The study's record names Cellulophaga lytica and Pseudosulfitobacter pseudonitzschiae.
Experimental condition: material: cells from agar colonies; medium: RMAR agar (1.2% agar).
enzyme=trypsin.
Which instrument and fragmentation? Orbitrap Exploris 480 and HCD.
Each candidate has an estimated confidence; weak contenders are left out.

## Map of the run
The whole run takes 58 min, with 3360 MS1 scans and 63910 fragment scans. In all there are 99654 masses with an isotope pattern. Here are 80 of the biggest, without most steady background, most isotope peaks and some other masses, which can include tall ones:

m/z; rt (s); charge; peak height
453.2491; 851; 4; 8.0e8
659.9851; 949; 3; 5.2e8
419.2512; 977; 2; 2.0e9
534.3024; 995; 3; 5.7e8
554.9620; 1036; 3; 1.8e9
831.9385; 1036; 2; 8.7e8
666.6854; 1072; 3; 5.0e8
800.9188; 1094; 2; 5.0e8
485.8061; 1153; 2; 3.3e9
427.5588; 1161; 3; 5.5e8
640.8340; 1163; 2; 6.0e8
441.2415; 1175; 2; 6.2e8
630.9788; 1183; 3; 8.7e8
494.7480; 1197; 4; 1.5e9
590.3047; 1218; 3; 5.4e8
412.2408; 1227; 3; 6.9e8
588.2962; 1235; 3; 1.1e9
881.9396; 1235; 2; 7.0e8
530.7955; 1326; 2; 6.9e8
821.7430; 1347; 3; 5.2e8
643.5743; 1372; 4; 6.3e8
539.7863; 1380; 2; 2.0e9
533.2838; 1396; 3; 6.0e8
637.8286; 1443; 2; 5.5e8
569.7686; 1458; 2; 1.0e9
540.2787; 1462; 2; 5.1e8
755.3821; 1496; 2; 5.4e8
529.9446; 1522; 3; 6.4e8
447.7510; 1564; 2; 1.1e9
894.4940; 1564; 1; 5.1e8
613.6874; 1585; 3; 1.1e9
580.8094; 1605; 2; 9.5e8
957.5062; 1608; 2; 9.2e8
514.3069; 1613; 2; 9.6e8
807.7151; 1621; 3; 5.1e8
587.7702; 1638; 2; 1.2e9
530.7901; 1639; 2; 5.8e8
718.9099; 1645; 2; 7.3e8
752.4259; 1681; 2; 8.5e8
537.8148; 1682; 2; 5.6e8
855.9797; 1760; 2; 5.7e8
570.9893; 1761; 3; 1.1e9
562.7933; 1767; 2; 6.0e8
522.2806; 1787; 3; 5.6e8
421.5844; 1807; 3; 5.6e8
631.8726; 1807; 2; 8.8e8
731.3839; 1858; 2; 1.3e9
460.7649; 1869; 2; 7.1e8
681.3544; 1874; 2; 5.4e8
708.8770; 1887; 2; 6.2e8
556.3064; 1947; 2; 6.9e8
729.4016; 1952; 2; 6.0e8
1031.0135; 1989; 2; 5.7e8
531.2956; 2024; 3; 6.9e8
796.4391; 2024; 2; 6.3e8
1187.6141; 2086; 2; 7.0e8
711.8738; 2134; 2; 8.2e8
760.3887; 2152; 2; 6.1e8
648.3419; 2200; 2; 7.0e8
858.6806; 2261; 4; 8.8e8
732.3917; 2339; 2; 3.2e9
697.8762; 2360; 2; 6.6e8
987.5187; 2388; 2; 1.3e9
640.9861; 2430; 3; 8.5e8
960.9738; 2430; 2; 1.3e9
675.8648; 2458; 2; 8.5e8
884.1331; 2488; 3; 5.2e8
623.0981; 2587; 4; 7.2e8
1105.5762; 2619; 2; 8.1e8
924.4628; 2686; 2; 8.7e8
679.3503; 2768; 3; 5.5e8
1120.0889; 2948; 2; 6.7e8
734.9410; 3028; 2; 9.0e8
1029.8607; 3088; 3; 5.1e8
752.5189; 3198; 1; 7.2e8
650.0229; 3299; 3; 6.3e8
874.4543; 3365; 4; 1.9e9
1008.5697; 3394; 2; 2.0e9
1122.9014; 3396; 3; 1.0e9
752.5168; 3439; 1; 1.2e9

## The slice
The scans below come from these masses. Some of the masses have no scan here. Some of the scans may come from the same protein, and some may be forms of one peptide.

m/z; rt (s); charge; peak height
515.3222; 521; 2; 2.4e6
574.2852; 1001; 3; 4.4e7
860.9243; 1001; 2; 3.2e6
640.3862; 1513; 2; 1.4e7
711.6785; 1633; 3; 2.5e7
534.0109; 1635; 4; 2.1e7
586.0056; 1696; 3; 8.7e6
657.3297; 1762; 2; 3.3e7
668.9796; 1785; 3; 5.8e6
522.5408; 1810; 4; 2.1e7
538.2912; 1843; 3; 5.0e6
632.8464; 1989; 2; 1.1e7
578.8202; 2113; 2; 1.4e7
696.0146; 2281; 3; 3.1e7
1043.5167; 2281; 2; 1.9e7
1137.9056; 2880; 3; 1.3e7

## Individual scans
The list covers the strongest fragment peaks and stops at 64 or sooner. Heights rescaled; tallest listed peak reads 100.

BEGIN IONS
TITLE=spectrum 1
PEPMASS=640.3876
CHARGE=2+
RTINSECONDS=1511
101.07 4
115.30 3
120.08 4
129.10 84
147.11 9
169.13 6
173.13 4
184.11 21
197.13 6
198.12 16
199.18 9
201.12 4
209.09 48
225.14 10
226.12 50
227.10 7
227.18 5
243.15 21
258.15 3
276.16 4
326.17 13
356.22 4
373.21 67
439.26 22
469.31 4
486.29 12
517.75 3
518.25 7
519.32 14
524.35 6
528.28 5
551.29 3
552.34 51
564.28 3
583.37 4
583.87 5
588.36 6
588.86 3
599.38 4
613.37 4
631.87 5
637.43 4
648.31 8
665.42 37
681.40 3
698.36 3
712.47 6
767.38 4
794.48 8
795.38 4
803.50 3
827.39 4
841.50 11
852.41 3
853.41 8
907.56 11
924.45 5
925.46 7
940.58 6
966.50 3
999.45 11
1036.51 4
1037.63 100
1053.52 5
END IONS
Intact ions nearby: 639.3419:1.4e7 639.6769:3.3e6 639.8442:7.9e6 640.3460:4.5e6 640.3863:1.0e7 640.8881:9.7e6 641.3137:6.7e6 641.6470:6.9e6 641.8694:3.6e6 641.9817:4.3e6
Identified fragments: 147.11 = y1, 276.16 = y2, 373.21 = y3, 486.29 = y4, 599.38 = y5, 712.47 = y6, 841.50 = y7, 940.58 = y8, 1037.63 = y9, 519.32 = y9^2, 583.37 = y10^2, 243.15 = b2, 681.40 = b6, 794.48 = b7, 907.56 = b8, 129.10 = y1-H2O, 258.15 = y2-H2O, 225.14 = b2-H2O, 226.12 = b2-NH3, 551.29 = b5-NH3, 631.87 = p-NH3^2, 169.13 = internal-PV-CO, 197.13 = internal-PV, 199.18 = internal-LL-CO, 227.18 = internal-LL, 326.17 = internal-PVE, 356.22 = internal-ELL, 439.26 = internal-PVEL, 552.34 = internal-PVELL, 665.42 = internal-PVELLI, 583.87 = y10^2 isotope
Peptide call: NKPVELLIPEK (prob. 99%)
Protein: histidine kinase (Celly_3194, F0REJ6)
Likely co-fragmented peptide: RFSQEFKGDEFNVYR (3+, m/z 641.31): 648.31 = b5, 698.36 = y5, 795.38 = b6, 999.45 = y8

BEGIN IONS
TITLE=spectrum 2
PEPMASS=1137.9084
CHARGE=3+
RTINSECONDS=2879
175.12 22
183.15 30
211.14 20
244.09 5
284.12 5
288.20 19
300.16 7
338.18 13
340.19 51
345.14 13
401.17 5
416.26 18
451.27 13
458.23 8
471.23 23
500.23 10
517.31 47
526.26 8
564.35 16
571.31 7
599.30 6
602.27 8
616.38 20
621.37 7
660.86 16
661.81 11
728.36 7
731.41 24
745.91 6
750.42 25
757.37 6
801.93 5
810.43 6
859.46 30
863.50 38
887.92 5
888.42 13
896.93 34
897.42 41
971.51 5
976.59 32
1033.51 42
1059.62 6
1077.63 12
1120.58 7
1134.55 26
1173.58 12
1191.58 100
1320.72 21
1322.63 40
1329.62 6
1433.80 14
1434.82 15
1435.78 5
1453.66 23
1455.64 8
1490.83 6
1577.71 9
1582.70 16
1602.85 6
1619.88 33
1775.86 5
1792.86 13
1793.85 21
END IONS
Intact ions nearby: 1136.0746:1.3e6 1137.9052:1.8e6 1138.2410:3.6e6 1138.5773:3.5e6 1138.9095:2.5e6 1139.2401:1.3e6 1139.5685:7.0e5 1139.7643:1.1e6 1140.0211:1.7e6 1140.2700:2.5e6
Identified fragments: 175.12 = y1, 288.20 = y2, 416.26 = y3, 517.31 = y4, 616.38 = y5, 731.41 = y6, 859.46 = y7, 1033.51 = y8, 1134.55 = y9, 1191.58 = y10, 1322.63 = y11, 661.81 = y11^2, 1453.66 = y12, 1582.70 = y13, 1792.86 = y15, 896.93 = y15^2, 338.18 = b3, 451.27 = b4, 564.35 = b5, 621.37 = b6, 750.42 = b7, 863.50 = b8, 976.59 = b9, 1077.63 = b10, 1320.72 = b12, 660.86 = b12^2, 1433.80 = b13, 1490.83 = b14, 745.91 = b14^2, 1619.88 = b15, 810.43 = b15^2, 1173.58 = y10-H2O, 887.92 = y15-H2O^2, 888.42 = y15-NH3^2, 1059.62 = b10-H2O, 1602.85 = b15-NH3, 801.93 = b15-NH3^2, 971.51 = b18-NH3^2, 183.15 = internal-PI-CO, 211.14 = internal-PI, 244.09 = internal-NE, 284.12 = internal-GEP, 300.16 = internal-LGE, 340.19 = internal-EPI, 345.14 = internal-TNE, 458.23 = internal-ITNE, 471.23 = internal-PIEM, 602.27 = internal-PIEMM, 897.42 = y15^2 isotope, 1793.85 = y15 isotope
Peptide call: TVHLLGELITNELGEPIEMMGTC[+71.0371]QDVTQLR (prob. 90%)
Protein: histidine kinase (Celly_3194, F0REJ6)
Likely co-fragmented peptide: VDDGIVVTFDENSGVFFDTAK (2+, m/z 1138.05): 500.23 = b5, 599.30 = b6, 728.36 = y6, 1577.71 = y14, 1775.86 = y16

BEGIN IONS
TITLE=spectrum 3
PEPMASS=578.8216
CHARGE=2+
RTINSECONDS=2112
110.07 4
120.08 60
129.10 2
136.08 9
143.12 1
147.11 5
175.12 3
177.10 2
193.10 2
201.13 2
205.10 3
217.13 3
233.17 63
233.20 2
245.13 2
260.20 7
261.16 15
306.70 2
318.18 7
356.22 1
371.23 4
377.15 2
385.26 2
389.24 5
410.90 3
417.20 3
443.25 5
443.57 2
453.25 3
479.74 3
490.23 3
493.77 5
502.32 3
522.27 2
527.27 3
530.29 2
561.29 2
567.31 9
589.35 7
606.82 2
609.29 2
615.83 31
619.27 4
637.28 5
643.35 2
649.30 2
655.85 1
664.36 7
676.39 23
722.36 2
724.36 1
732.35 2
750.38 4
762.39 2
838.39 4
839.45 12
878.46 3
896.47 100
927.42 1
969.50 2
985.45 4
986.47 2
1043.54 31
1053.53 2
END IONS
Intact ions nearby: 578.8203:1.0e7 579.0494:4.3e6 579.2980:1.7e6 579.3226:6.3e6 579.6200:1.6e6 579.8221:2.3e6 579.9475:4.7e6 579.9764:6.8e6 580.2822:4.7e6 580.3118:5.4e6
Identified fragments: 147.11 = y1, 260.20 = y2, 389.24 = y3, 502.32 = y4, 589.35 = y5, 676.39 = y6, 839.45 = y7, 896.47 = y8, 1043.54 = y9, 522.27 = y9^2, 261.16 = b2, 318.18 = b3, 129.10 = y1-H2O, 371.23 = y3-H2O, 878.46 = y8-H2O, 233.17 = a2, 177.10 = internal-FG-CO, 201.13 = internal-SL, 205.10 = internal-FG, 356.22 = internal-LEL, 417.20 = internal-SSLE, 120.08 = immonium F, 136.08 = immonium Y
Peptide call: LFGYSSLELK (prob. 90%)
Protein: histidine kinase (Celly_3194, F0REJ6)

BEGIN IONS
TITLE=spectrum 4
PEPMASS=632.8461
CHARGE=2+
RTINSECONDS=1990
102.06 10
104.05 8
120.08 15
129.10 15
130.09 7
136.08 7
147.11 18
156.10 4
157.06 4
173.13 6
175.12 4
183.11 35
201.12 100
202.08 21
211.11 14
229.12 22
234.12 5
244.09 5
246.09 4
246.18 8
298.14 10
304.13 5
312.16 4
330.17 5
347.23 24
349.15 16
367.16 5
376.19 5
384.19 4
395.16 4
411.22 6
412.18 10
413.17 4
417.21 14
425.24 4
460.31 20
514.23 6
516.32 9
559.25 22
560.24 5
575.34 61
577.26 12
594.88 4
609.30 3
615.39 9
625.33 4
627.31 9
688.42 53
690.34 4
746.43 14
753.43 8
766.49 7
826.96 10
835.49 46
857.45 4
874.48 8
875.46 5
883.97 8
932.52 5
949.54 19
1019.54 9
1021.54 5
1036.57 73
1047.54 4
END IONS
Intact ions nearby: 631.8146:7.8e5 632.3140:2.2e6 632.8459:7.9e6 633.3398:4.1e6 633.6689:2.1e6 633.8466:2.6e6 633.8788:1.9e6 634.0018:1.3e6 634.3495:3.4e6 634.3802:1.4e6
Identified fragments: 147.11 = y1, 246.18 = y2, 347.23 = y3, 460.31 = y4, 575.34 = y5, 688.42 = y6, 835.49 = y7, 949.54 = y8, 1036.57 = y9, 229.12 = b2, 577.26 = b5, 690.34 = b6, 129.10 = y1-H2O, 130.09 = y1-NH3, 932.52 = y8-NH3, 1019.54 = y9-NH3, 211.11 = b2-H2O, 298.14 = b3-H2O, 412.18 = b4-H2O, 559.25 = b5-H2O, 560.24 = b5-NH3, 102.06 = a1, 201.12 = a2, 202.08 = internal-SN, 349.15 = internal-SNF, 376.19 = internal-FID, 120.08 = immonium F
Peptide call: EVSNFIDITVK (prob. 99%)
Protein: histidine kinase (Celly_3194, F0REJ6)

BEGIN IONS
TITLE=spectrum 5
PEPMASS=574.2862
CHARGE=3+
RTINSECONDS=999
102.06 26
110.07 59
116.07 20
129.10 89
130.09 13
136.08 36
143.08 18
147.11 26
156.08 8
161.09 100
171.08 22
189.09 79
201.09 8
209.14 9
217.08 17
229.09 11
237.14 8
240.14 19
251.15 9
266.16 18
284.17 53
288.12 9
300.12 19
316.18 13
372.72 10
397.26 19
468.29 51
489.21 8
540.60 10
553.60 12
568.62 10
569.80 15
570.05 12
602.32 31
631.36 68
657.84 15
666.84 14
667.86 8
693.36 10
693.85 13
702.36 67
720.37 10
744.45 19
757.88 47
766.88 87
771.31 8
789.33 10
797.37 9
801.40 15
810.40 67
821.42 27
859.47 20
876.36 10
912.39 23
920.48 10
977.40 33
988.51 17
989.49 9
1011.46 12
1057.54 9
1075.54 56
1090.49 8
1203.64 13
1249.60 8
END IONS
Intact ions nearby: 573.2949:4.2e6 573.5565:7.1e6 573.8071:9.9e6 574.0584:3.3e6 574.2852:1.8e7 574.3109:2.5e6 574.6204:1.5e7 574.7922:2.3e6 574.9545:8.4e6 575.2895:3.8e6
Identified fragments: 147.11 = y1, 284.17 = y2, 397.26 = y3, 468.29 = y4, 631.36 = y5, 316.18 = y5^2, 744.45 = y6, 372.72 = y6^2, 859.47 = y7, 988.51 = y8, 1075.54 = y9, 1203.64 = y10, 602.32 = y10^2, 666.84 = y11^2, 702.36 = y12^2, 766.88 = y13^2, 810.40 = y14^2, 540.60 = y14^3, 189.09 = b2, 977.40 = b9, 489.21 = b9^2, 1090.49 = b10, 129.10 = y1-H2O, 130.09 = y1-NH3, 266.16 = y2-H2O, 1057.54 = y9-H2O, 657.84 = y11-H2O^2, 693.36 = y12-H2O^2, 693.85 = y12-NH3^2, 757.88 = y13-H2O^2, 801.40 = y14-H2O^2, 171.08 = b2-H2O, 300.12 = b3-H2O, 161.09 = a2, 201.09 = internal-EA, 217.08 = internal-SE, 251.15 = internal-LH, 288.12 = internal-SEA, 102.06 = immonium E, 110.07 = immonium H, 136.08 = immonium Y
Peptide call: TSEAEKSEDLYALHK (prob. 99%)
Protein: histidine kinase (Celly_3194, F0REJ6)

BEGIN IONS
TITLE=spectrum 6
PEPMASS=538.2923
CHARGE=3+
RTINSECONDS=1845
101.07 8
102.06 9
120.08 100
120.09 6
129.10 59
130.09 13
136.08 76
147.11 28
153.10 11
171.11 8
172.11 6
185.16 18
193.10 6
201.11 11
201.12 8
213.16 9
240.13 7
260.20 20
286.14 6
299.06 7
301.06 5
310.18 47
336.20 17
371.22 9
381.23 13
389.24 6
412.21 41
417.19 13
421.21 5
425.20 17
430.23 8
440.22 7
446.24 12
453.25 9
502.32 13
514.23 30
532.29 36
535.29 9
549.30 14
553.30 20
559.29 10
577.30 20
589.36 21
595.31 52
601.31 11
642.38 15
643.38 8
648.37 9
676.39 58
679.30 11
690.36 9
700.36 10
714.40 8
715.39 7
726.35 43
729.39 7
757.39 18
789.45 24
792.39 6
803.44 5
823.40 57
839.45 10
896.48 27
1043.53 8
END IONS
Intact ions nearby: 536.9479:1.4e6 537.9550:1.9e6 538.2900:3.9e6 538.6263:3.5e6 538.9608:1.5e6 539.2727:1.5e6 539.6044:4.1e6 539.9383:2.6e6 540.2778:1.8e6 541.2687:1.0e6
Against scan 3, the neutral mass is about 456.23 Da heavier. The peaks in common include scan 3's y2, y3, y4, y5, y6, y7, y8 and y9.
Identified fragments: 147.11 = y1, 260.20 = y2, 389.24 = y3, 502.32 = y4, 589.36 = y5, 676.39 = y6, 839.45 = y7, 896.48 = y8, 1043.53 = y9, 129.10 = y1-H2O, 130.09 = y1-NH3, 440.22 = b4-NH3, 553.30 = b5-NH3, 700.36 = b6-NH3, 757.39 = b7-NH3, 101.07 = a1, 172.11 = a2, 532.29 = p-H2O^3, 201.12 = internal-SL, 102.06 = immonium E, 120.08 = immonium F, 136.08 = immonium Y
Peptide call: QAEKLFGYSSLELK (prob. 99%)
Protein: histidine kinase (Celly_3194, F0REJ6)

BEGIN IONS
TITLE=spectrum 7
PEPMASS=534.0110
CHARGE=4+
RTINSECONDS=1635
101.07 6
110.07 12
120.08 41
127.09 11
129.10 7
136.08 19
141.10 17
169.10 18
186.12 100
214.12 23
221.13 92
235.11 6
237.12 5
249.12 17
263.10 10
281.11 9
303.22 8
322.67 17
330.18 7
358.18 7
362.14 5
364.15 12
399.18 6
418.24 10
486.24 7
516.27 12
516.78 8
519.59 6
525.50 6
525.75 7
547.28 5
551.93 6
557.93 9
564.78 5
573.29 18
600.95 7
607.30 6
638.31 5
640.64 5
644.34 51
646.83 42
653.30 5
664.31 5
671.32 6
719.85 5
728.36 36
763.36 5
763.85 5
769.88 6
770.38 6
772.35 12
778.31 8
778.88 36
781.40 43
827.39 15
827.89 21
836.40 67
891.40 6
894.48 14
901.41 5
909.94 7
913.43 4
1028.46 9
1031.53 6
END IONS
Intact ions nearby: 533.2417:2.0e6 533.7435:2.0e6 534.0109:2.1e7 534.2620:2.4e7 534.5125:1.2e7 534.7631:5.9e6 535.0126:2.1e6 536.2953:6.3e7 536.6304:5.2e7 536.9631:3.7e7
Identified fragments: 303.22 = y2, 418.24 = y3, 547.28 = y4, 644.34 = y5, 322.67 = y5^2, 781.40 = y6, 894.48 = y7, 1031.53 = y8, 573.29 = y9^2, 646.83 = y10^2, 728.36 = y11^2, 778.88 = y12^2, 519.59 = y12^3, 836.40 = y13^2, 557.93 = y13^3, 640.64 = y15^3, 214.12 = b2, 129.10 = y1-H2O, 564.78 = y9-NH3^2, 638.31 = y10-NH3^2, 719.85 = y11-NH3^2, 769.88 = y12-H2O^2, 770.38 = y12-NH3^2, 827.39 = y13-H2O^2, 827.89 = y13-NH3^2, 901.41 = y14-NH3^2, 186.12 = a2, 221.13 = internal-TF-CO, 235.11 = internal-FD-CO, 249.12 = internal-TF, 263.10 = internal-FD, 364.15 = internal-TFD, 399.18 = internal-FNH, 110.07 = immonium H, 120.08 = immonium F, 136.08 = immonium Y
Peptide call: NVTFDTYFNHIHPEDRK (prob. 99%)
Protein: histidine kinase (Celly_3194, F0REJ6)

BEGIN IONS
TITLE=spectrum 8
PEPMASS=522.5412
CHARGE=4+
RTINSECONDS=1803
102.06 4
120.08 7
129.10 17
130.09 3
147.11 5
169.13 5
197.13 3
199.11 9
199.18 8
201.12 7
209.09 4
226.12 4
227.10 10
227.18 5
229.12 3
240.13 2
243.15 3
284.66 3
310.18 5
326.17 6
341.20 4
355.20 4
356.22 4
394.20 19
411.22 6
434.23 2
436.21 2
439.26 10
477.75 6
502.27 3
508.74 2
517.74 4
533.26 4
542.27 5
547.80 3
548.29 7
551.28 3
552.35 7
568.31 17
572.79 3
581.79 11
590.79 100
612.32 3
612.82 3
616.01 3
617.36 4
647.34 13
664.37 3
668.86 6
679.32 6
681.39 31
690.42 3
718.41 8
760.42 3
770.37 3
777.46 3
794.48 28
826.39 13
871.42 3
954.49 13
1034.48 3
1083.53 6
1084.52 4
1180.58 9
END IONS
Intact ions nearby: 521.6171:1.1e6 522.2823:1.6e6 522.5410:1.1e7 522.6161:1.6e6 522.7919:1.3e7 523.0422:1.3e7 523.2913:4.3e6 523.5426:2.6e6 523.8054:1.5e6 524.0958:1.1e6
Relative to scan 1, this peptide measures about 807.38 Da heavier. Recurring here: that scan's b2, b6, b7 and y1. Moved by the same mass: that scan's y2 to 1083.53 (y8 here), y3 to 1180.58 (y9 here).
Identified fragments: 147.11 = y1, 310.18 = y2, 411.22 = y3, 548.29 = y4, 679.32 = y5, 826.39 = y6, 954.49 = y7, 477.75 = y7^2, 1083.53 = y8, 542.27 = y8^2, 1180.58 = y9, 590.79 = y9^2, 394.20 = y9^3, 647.34 = y10^2, 760.42 = y12^2, 243.15 = b2, 568.31 = b5, 284.66 = b5^2, 681.39 = b6, 341.20 = b6^2, 794.48 = b7, 129.10 = y1-H2O, 130.09 = y1-NH3, 533.26 = y8-H2O^2, 581.79 = y9-H2O^2, 226.12 = b2-NH3, 551.28 = b5-NH3, 664.37 = b6-NH3, 169.13 = internal-PV-CO, 197.13 = internal-PV, 199.11 = internal-PE-CO, 199.18 = internal-LL-CO, 201.12 = internal-VE-CO, 209.09 = internal-PE-H2O, 227.10 = internal-PE, 227.18 = internal-LL, 229.12 = internal-VE, 326.17 = internal-PVE, 355.20 = internal-PEK, 439.26 = internal-PVEL, 770.37 = internal-PEKFMH, 102.06 = immonium E, 120.08 = immonium F
Peptide call: NKPVELLIPEKFMHTYK (prob. 99%)
Protein: histidine kinase (Celly_3194, F0REJ6)

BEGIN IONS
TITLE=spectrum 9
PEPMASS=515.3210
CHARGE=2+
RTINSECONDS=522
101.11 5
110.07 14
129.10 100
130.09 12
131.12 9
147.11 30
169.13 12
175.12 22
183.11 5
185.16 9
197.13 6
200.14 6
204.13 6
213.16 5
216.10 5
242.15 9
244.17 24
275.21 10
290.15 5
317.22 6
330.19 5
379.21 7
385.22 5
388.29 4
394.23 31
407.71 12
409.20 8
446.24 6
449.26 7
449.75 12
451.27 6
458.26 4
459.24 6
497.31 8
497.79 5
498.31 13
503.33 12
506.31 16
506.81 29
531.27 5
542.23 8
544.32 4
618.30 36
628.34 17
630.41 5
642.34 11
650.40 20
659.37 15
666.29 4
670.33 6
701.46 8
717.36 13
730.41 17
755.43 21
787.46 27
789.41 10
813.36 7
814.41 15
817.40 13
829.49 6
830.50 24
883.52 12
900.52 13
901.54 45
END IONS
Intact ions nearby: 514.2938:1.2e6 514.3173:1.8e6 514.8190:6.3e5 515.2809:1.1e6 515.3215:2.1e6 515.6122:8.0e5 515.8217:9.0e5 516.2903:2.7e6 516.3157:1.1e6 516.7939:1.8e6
Identified fragments: 147.11 = y1, 275.21 = y2, 388.29 = y3, 630.41 = y5, 701.46 = y6, 830.50 = y7, 901.54 = y8, 451.27 = y8^2, 200.14 = b2, 642.34 = b6, 755.43 = b7, 883.52 = b8, 129.10 = y1-H2O, 130.09 = y1-NH3, 183.11 = b2-NH3, 101.11 = a1, 506.31 = p-H2O^2, 506.81 = p-NH3^2
Peptide call: KAEAELLKK (prob. 99%)
Protein: histidine kinase (Celly_3194, F0REJ6)
Likely co-fragmented peptide: KLTTSAGAPVSNNQR (3+, m/z 515.28): 175.12 = y1, 618.30 = y5, 659.37 = b7, 717.36 = y6, 730.41 = b8, 814.41 = y7

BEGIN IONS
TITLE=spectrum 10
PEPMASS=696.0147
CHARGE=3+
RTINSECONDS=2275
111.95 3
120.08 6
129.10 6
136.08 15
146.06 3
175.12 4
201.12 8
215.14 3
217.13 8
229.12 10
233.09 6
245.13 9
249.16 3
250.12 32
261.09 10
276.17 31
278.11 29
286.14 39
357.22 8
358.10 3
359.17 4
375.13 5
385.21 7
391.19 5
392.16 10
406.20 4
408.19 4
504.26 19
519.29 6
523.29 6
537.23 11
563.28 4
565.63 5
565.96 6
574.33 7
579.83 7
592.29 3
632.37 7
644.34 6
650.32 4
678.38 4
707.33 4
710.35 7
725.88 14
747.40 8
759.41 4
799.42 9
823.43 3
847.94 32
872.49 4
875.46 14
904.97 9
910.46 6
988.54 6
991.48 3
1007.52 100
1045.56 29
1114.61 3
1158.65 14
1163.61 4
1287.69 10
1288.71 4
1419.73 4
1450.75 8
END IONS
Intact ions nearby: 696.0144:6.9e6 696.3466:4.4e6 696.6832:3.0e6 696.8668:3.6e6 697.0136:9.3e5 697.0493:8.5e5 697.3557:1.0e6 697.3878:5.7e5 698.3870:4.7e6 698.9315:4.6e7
Identified fragments: 175.12 = y1, 276.17 = y2, 391.19 = y3, 519.29 = y4, 632.37 = y5, 747.40 = y6, 875.46 = y7, 988.54 = y8, 1045.56 = y9, 523.29 = y9^2, 1158.65 = y10, 579.83 = y10^2, 1287.69 = y11, 644.34 = y11^2, 1450.75 = y12, 725.88 = y12^2, 799.42 = y13^2, 847.94 = y14^2, 565.63 = y14^3, 904.97 = y15^2, 278.11 = b2, 392.16 = b3, 261.09 = b2-NH3, 375.13 = b3-NH3, 250.12 = a2, 201.12 = internal-DI-CO, 217.13 = internal-PF-CO, 229.12 = internal-DI, 245.13 = internal-PF, 357.22 = internal-DIK, 359.17 = internal-NPF, 406.20 = internal-YEL, 408.19 = internal-PFY, 537.23 = internal-PFYE, 650.32 = internal-PFYEL, 120.08 = immonium F, 136.08 = immonium Y, 565.96 = y14^3 isotope
Peptide call: NYNPFYELGIQDIKDTR (prob. 99%)
Protein: histidine kinase (Celly_3194, F0REJ6)

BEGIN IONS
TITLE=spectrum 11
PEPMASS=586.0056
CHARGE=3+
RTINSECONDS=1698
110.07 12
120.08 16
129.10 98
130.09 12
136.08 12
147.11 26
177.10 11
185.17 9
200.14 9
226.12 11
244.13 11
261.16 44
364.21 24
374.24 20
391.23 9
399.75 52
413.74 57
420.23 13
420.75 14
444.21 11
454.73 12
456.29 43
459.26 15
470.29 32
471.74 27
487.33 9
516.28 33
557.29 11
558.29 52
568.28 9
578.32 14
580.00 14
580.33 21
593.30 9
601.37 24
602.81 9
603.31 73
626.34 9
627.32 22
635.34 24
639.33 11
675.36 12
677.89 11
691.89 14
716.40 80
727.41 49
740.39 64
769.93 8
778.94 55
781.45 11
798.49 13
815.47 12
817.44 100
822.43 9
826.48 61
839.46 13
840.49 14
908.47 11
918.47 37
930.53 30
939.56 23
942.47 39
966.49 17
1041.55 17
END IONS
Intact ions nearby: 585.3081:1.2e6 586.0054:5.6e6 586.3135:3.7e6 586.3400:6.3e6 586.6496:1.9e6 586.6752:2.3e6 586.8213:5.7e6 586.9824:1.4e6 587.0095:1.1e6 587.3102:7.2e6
Identified fragments: 147.11 = y1, 261.16 = y2, 374.24 = y3, 487.33 = y4, 601.37 = y5, 716.40 = y6, 817.44 = y7, 930.53 = y8, 778.94 = y13^2, 200.14 = b2, 727.41 = b6, 364.21 = b6^2, 826.48 = b7, 413.74 = b7^2, 939.56 = b8, 470.29 = b8^2, 578.32 = b10^2, 635.34 = b11^2, 691.89 = b12^2, 129.10 = y1-H2O, 130.09 = y1-NH3, 244.13 = y2-NH3, 769.93 = y13-H2O^2, 626.34 = b11-H2O^2, 798.49 = a7, 580.00 = p-H2O^3, 580.33 = p-NH3^3, 444.21 = internal-LTDN
Peptide call: AKERLEVLTDNLLNK (prob. 99%)
Protein: histidine kinase (Celly_3194, F0REJ6)

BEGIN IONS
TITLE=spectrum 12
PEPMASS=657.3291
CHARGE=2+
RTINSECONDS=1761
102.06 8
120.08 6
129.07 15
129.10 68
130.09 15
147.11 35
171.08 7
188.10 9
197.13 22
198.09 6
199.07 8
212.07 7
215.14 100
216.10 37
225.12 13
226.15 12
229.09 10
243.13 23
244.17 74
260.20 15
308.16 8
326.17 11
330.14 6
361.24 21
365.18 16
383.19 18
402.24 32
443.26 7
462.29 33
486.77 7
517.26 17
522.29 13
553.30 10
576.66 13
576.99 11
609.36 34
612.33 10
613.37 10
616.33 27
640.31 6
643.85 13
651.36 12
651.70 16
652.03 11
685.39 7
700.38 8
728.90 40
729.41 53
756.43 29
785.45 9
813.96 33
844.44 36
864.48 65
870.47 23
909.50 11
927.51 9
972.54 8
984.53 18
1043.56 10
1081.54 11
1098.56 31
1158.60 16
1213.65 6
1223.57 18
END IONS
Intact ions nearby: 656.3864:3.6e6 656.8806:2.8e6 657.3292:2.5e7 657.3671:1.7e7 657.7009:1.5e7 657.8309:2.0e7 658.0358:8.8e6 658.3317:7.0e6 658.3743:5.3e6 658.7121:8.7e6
Identified fragments: 147.11 = y1, 260.20 = y2, 361.24 = y3, 462.29 = y4, 609.36 = y5, 756.43 = y6, 870.47 = y7, 1098.56 = y9, 216.10 = b2, 330.14 = b3, 129.10 = y1-H2O, 130.09 = y1-NH3, 1081.54 = y9-NH3, 198.09 = b2-H2O, 199.07 = b2-NH3, 188.10 = a2, 120.08 = immonium F
Peptide call: TNNNNFFTTIK (prob. 99%)
Protein: histidine kinase (Celly_3194, F0REJ6)
Likely co-fragmented peptide: ELTGLGLKDAKDIVDSAPK (3+, m/z 657.37): 243.13 = b2, 244.17 = y2, 402.24 = y4, 517.26 = y5, 616.33 = y6, 844.44 = y8, 972.54 = y9, 1158.60 = y11

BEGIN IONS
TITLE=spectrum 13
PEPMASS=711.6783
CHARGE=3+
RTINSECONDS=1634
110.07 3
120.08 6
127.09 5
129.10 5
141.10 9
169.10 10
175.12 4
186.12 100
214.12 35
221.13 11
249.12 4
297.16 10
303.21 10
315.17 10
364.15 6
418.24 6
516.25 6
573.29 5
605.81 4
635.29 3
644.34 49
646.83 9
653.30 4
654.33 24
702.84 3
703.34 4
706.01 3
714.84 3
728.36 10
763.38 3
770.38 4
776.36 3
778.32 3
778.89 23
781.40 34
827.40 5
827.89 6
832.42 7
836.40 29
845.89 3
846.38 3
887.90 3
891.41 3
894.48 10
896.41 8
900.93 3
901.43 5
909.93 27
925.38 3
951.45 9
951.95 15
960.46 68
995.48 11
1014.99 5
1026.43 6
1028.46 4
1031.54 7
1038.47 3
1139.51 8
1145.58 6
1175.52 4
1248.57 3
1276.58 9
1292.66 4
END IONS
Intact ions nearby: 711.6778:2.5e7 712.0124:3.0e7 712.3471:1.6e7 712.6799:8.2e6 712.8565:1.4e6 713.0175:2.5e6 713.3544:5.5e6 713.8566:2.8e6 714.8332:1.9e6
The same neutral mass as scan 7, in a different charge state and at about the same time. The peaks in common include scan 7's y6, y7, y8, y9^2, y10^2, y11^2, y12^2 and y13^2.
Identified fragments: 303.21 = y2, 418.24 = y3, 644.34 = y5, 781.40 = y6, 894.48 = y7, 1031.54 = y8, 1145.58 = y9, 573.29 = y9^2, 1292.66 = y10, 646.83 = y10^2, 728.36 = y11^2, 778.89 = y12^2, 836.40 = y13^2, 909.93 = y14^2, 960.46 = y15^2, 214.12 = b2, 315.17 = b3, 129.10 = y1-H2O, 770.38 = y12-NH3^2, 827.40 = y13-H2O^2, 827.89 = y13-NH3^2, 900.93 = y14-H2O^2, 951.45 = y15-H2O^2, 951.95 = y15-NH3^2, 297.16 = b3-H2O, 186.12 = a2, 706.01 = p-NH3^3, 221.13 = internal-TF-CO, 249.12 = internal-TF, 364.15 = internal-TFD, 110.07 = immonium H, 120.08 = immonium F, 901.43 = y14-H2O^2 isotope
Peptide call: NVTFDTYFNHIHPEDRK (prob. 99%)
Protein: histidine kinase (Celly_3194, F0REJ6)

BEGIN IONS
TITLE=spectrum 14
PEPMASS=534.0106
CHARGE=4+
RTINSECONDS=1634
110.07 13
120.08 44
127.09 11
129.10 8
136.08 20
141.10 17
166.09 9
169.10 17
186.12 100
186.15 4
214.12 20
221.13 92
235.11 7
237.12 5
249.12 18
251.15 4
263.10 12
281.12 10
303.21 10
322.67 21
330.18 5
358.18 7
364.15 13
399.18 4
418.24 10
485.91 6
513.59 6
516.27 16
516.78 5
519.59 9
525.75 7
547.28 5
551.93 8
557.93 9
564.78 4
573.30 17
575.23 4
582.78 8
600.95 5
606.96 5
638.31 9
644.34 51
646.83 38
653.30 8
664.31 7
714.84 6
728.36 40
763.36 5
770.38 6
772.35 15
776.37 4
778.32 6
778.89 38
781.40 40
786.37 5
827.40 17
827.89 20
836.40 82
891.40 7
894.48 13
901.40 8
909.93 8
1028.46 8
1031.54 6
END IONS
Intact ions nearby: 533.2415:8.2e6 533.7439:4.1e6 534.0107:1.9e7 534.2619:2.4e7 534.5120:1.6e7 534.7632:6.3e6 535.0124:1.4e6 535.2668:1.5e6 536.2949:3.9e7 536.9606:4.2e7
The same neutral mass as scan 13, at another charge and at about the same time. Shared peaks include that scan's y7, y8, y9^2, y10^2, y11^2, y12^2, y13^2 and y14^2.
Identified fragments: 303.21 = y2, 418.24 = y3, 547.28 = y4, 644.34 = y5, 322.67 = y5^2, 781.40 = y6, 894.48 = y7, 1031.54 = y8, 516.27 = y8^2, 573.30 = y9^2, 646.83 = y10^2, 728.36 = y11^2, 485.91 = y11^3, 778.89 = y12^2, 519.59 = y12^3, 836.40 = y13^2, 557.93 = y13^3, 909.93 = y14^2, 606.96 = y14^3, 214.12 = b2, 129.10 = y1-H2O, 564.78 = y9-NH3^2, 638.31 = y10-NH3^2, 770.38 = y12-NH3^2, 827.40 = y13-H2O^2, 827.89 = y13-NH3^2, 186.12 = a2, 221.13 = internal-TF-CO, 235.11 = internal-FD-CO, 249.12 = internal-TF, 251.15 = internal-HI, 263.10 = internal-FD, 364.15 = internal-TFD, 399.18 = internal-FNH, 110.07 = immonium H, 120.08 = immonium F, 136.08 = immonium Y
Peptide call: NVTFDTYFNHIHPEDRK (prob. 99%)
Protein: histidine kinase (Celly_3194, F0REJ6)

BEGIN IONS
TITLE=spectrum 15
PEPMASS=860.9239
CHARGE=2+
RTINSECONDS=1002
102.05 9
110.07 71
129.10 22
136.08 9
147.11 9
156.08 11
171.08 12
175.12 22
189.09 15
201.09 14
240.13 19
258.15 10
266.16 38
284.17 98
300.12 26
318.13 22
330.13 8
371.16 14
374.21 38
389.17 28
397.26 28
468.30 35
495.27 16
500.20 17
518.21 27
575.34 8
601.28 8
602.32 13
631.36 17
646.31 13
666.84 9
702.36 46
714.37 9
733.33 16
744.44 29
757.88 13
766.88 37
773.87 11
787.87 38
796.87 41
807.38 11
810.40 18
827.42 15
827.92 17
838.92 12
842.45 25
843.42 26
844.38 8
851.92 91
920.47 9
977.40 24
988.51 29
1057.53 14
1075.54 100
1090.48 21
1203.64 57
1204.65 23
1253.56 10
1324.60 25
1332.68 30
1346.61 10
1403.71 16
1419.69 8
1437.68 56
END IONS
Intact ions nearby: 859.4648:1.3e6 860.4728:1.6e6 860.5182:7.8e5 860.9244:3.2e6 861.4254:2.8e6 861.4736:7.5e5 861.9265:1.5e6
The same neutral mass as scan 5, in a different charge state and at about the same time. Shared peaks include scan 5's y8, y9, y10, y10^2, y11^2, y12^2, y13^2 and y14^2.
Identified fragments: 147.11 = y1, 284.17 = y2, 397.26 = y3, 468.30 = y4, 631.36 = y5, 744.44 = y6, 988.51 = y8, 1075.54 = y9, 1203.64 = y10, 602.32 = y10^2, 1332.68 = y11, 666.84 = y11^2, 1403.71 = y12, 702.36 = y12^2, 766.88 = y13^2, 810.40 = y14^2, 189.09 = b2, 318.13 = b3, 389.17 = b4, 518.21 = b5, 646.31 = b6, 733.33 = b7, 977.40 = b9, 1090.48 = b10, 1253.56 = b11, 1324.60 = b12, 1437.68 = b13, 787.87 = b14^2, 129.10 = y1-H2O, 266.16 = y2-H2O, 842.45 = y7-NH3, 1057.53 = y9-H2O, 757.88 = y13-H2O^2, 171.08 = b2-H2O, 300.12 = b3-H2O, 371.16 = b4-H2O, 500.20 = b5-H2O, 844.38 = b8-H2O, 851.92 = p-H2O^2, 201.09 = internal-EA, 240.13 = internal-EK-H2O, 258.15 = internal-EK, 330.13 = internal-EAE, 102.05 = immonium E, 110.07 = immonium H, 136.08 = immonium Y
Peptide call: TSEAEKSEDLYALHK (prob. 99%)
Protein: histidine kinase (Celly_3194, F0REJ6)

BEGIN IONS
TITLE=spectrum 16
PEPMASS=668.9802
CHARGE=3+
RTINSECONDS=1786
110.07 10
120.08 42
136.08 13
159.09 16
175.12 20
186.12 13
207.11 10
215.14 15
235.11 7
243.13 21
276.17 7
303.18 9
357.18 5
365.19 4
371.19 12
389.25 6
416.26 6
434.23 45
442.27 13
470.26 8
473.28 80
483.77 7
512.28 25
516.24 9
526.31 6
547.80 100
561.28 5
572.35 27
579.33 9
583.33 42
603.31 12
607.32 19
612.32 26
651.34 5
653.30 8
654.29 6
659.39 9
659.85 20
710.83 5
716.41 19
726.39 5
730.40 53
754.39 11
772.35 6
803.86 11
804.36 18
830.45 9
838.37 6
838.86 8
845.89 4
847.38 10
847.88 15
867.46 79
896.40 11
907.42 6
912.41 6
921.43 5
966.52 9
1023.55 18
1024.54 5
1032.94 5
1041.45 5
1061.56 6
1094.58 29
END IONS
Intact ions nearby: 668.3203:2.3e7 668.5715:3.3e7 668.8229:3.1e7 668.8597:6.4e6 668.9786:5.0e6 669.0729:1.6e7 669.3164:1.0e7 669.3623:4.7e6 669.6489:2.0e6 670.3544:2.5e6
Relative to scan 13, the neutral mass is about 128.09 Da lighter. Shifted by that mass, divided by the ion's charge: scan 13's y2 to 175.12 (y1 here), y5 to 516.24 (y4 here), y6 to 653.30 (y5 here), y13^2 to 772.35 (y12^2 here), y14^2 to 845.89 (y13^2 here).
Identified fragments: 175.12 = y1, 516.24 = y4, 653.30 = y5, 772.35 = y12^2, 845.89 = y13^2, 896.40 = y14^2, 186.12 = a2, 110.07 = immonium H, 120.08 = immonium F, 136.08 = immonium Y
Peptide call: NVTFDTYFNHIHPEDR (prob. 90%)
Protein: histidine kinase (Celly_3194, F0REJ6)
Likely co-fragmented peptide: YAWNDKERDEIADSFNGSVGIQR (4+, m/z 668.32): 235.11 = b2, 303.18 = y2, 416.26 = y3, 473.28 = y4, 572.35 = y5, 716.41 = y7, 830.45 = y8

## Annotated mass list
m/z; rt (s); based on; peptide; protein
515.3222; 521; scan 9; KAEAELLKK; histidine kinase (F0REJ6)
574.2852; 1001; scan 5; TSEAEKSEDLYALHK; histidine kinase (F0REJ6)
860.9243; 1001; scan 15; TSEAEKSEDLYALHK; histidine kinase (F0REJ6)
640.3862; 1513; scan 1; NKPVELLIPEK; histidine kinase (F0REJ6)
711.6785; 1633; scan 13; NVTFDTYFNHIHPEDRK; histidine kinase (F0REJ6)
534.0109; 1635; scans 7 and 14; NVTFDTYFNHIHPEDRK; histidine kinase (F0REJ6)
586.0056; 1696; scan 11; AKERLEVLTDNLLNK; histidine kinase (F0REJ6)
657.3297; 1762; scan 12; TNNNNFFTTIK; histidine kinase (F0REJ6)
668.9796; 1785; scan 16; NVTFDTYFNHIHPEDR; histidine kinase (F0REJ6)
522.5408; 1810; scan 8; NKPVELLIPEKFMHTYK; histidine kinase (F0REJ6)
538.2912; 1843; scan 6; QAEKLFGYSSLELK; histidine kinase (F0REJ6)
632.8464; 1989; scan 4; EVSNFIDITVK; histidine kinase (F0REJ6)
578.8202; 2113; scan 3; LFGYSSLELK; histidine kinase (F0REJ6)
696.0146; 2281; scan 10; NYNPFYELGIQDIKDTR; histidine kinase (F0REJ6)
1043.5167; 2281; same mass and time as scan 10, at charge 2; NYNPFYELGIQDIKDTR; histidine kinase (F0REJ6)
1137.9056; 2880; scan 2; TVHLLGELITNELGEPIEMMGTC[+71.0371]QDVTQLR; histidine kinase (F0REJ6)

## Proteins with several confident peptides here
- Scans 1, 2, 3, 4, 5, 6, 7, 8, 9, 10, 11, 12, 13, 14, 15 and 16: 13 peptides of histidine kinase (Celly_3194, F0REJ6). These scans cover residues 213-229, 272-280, 324-351, 371-400, 432-488 and 530-544 of its 764 residues.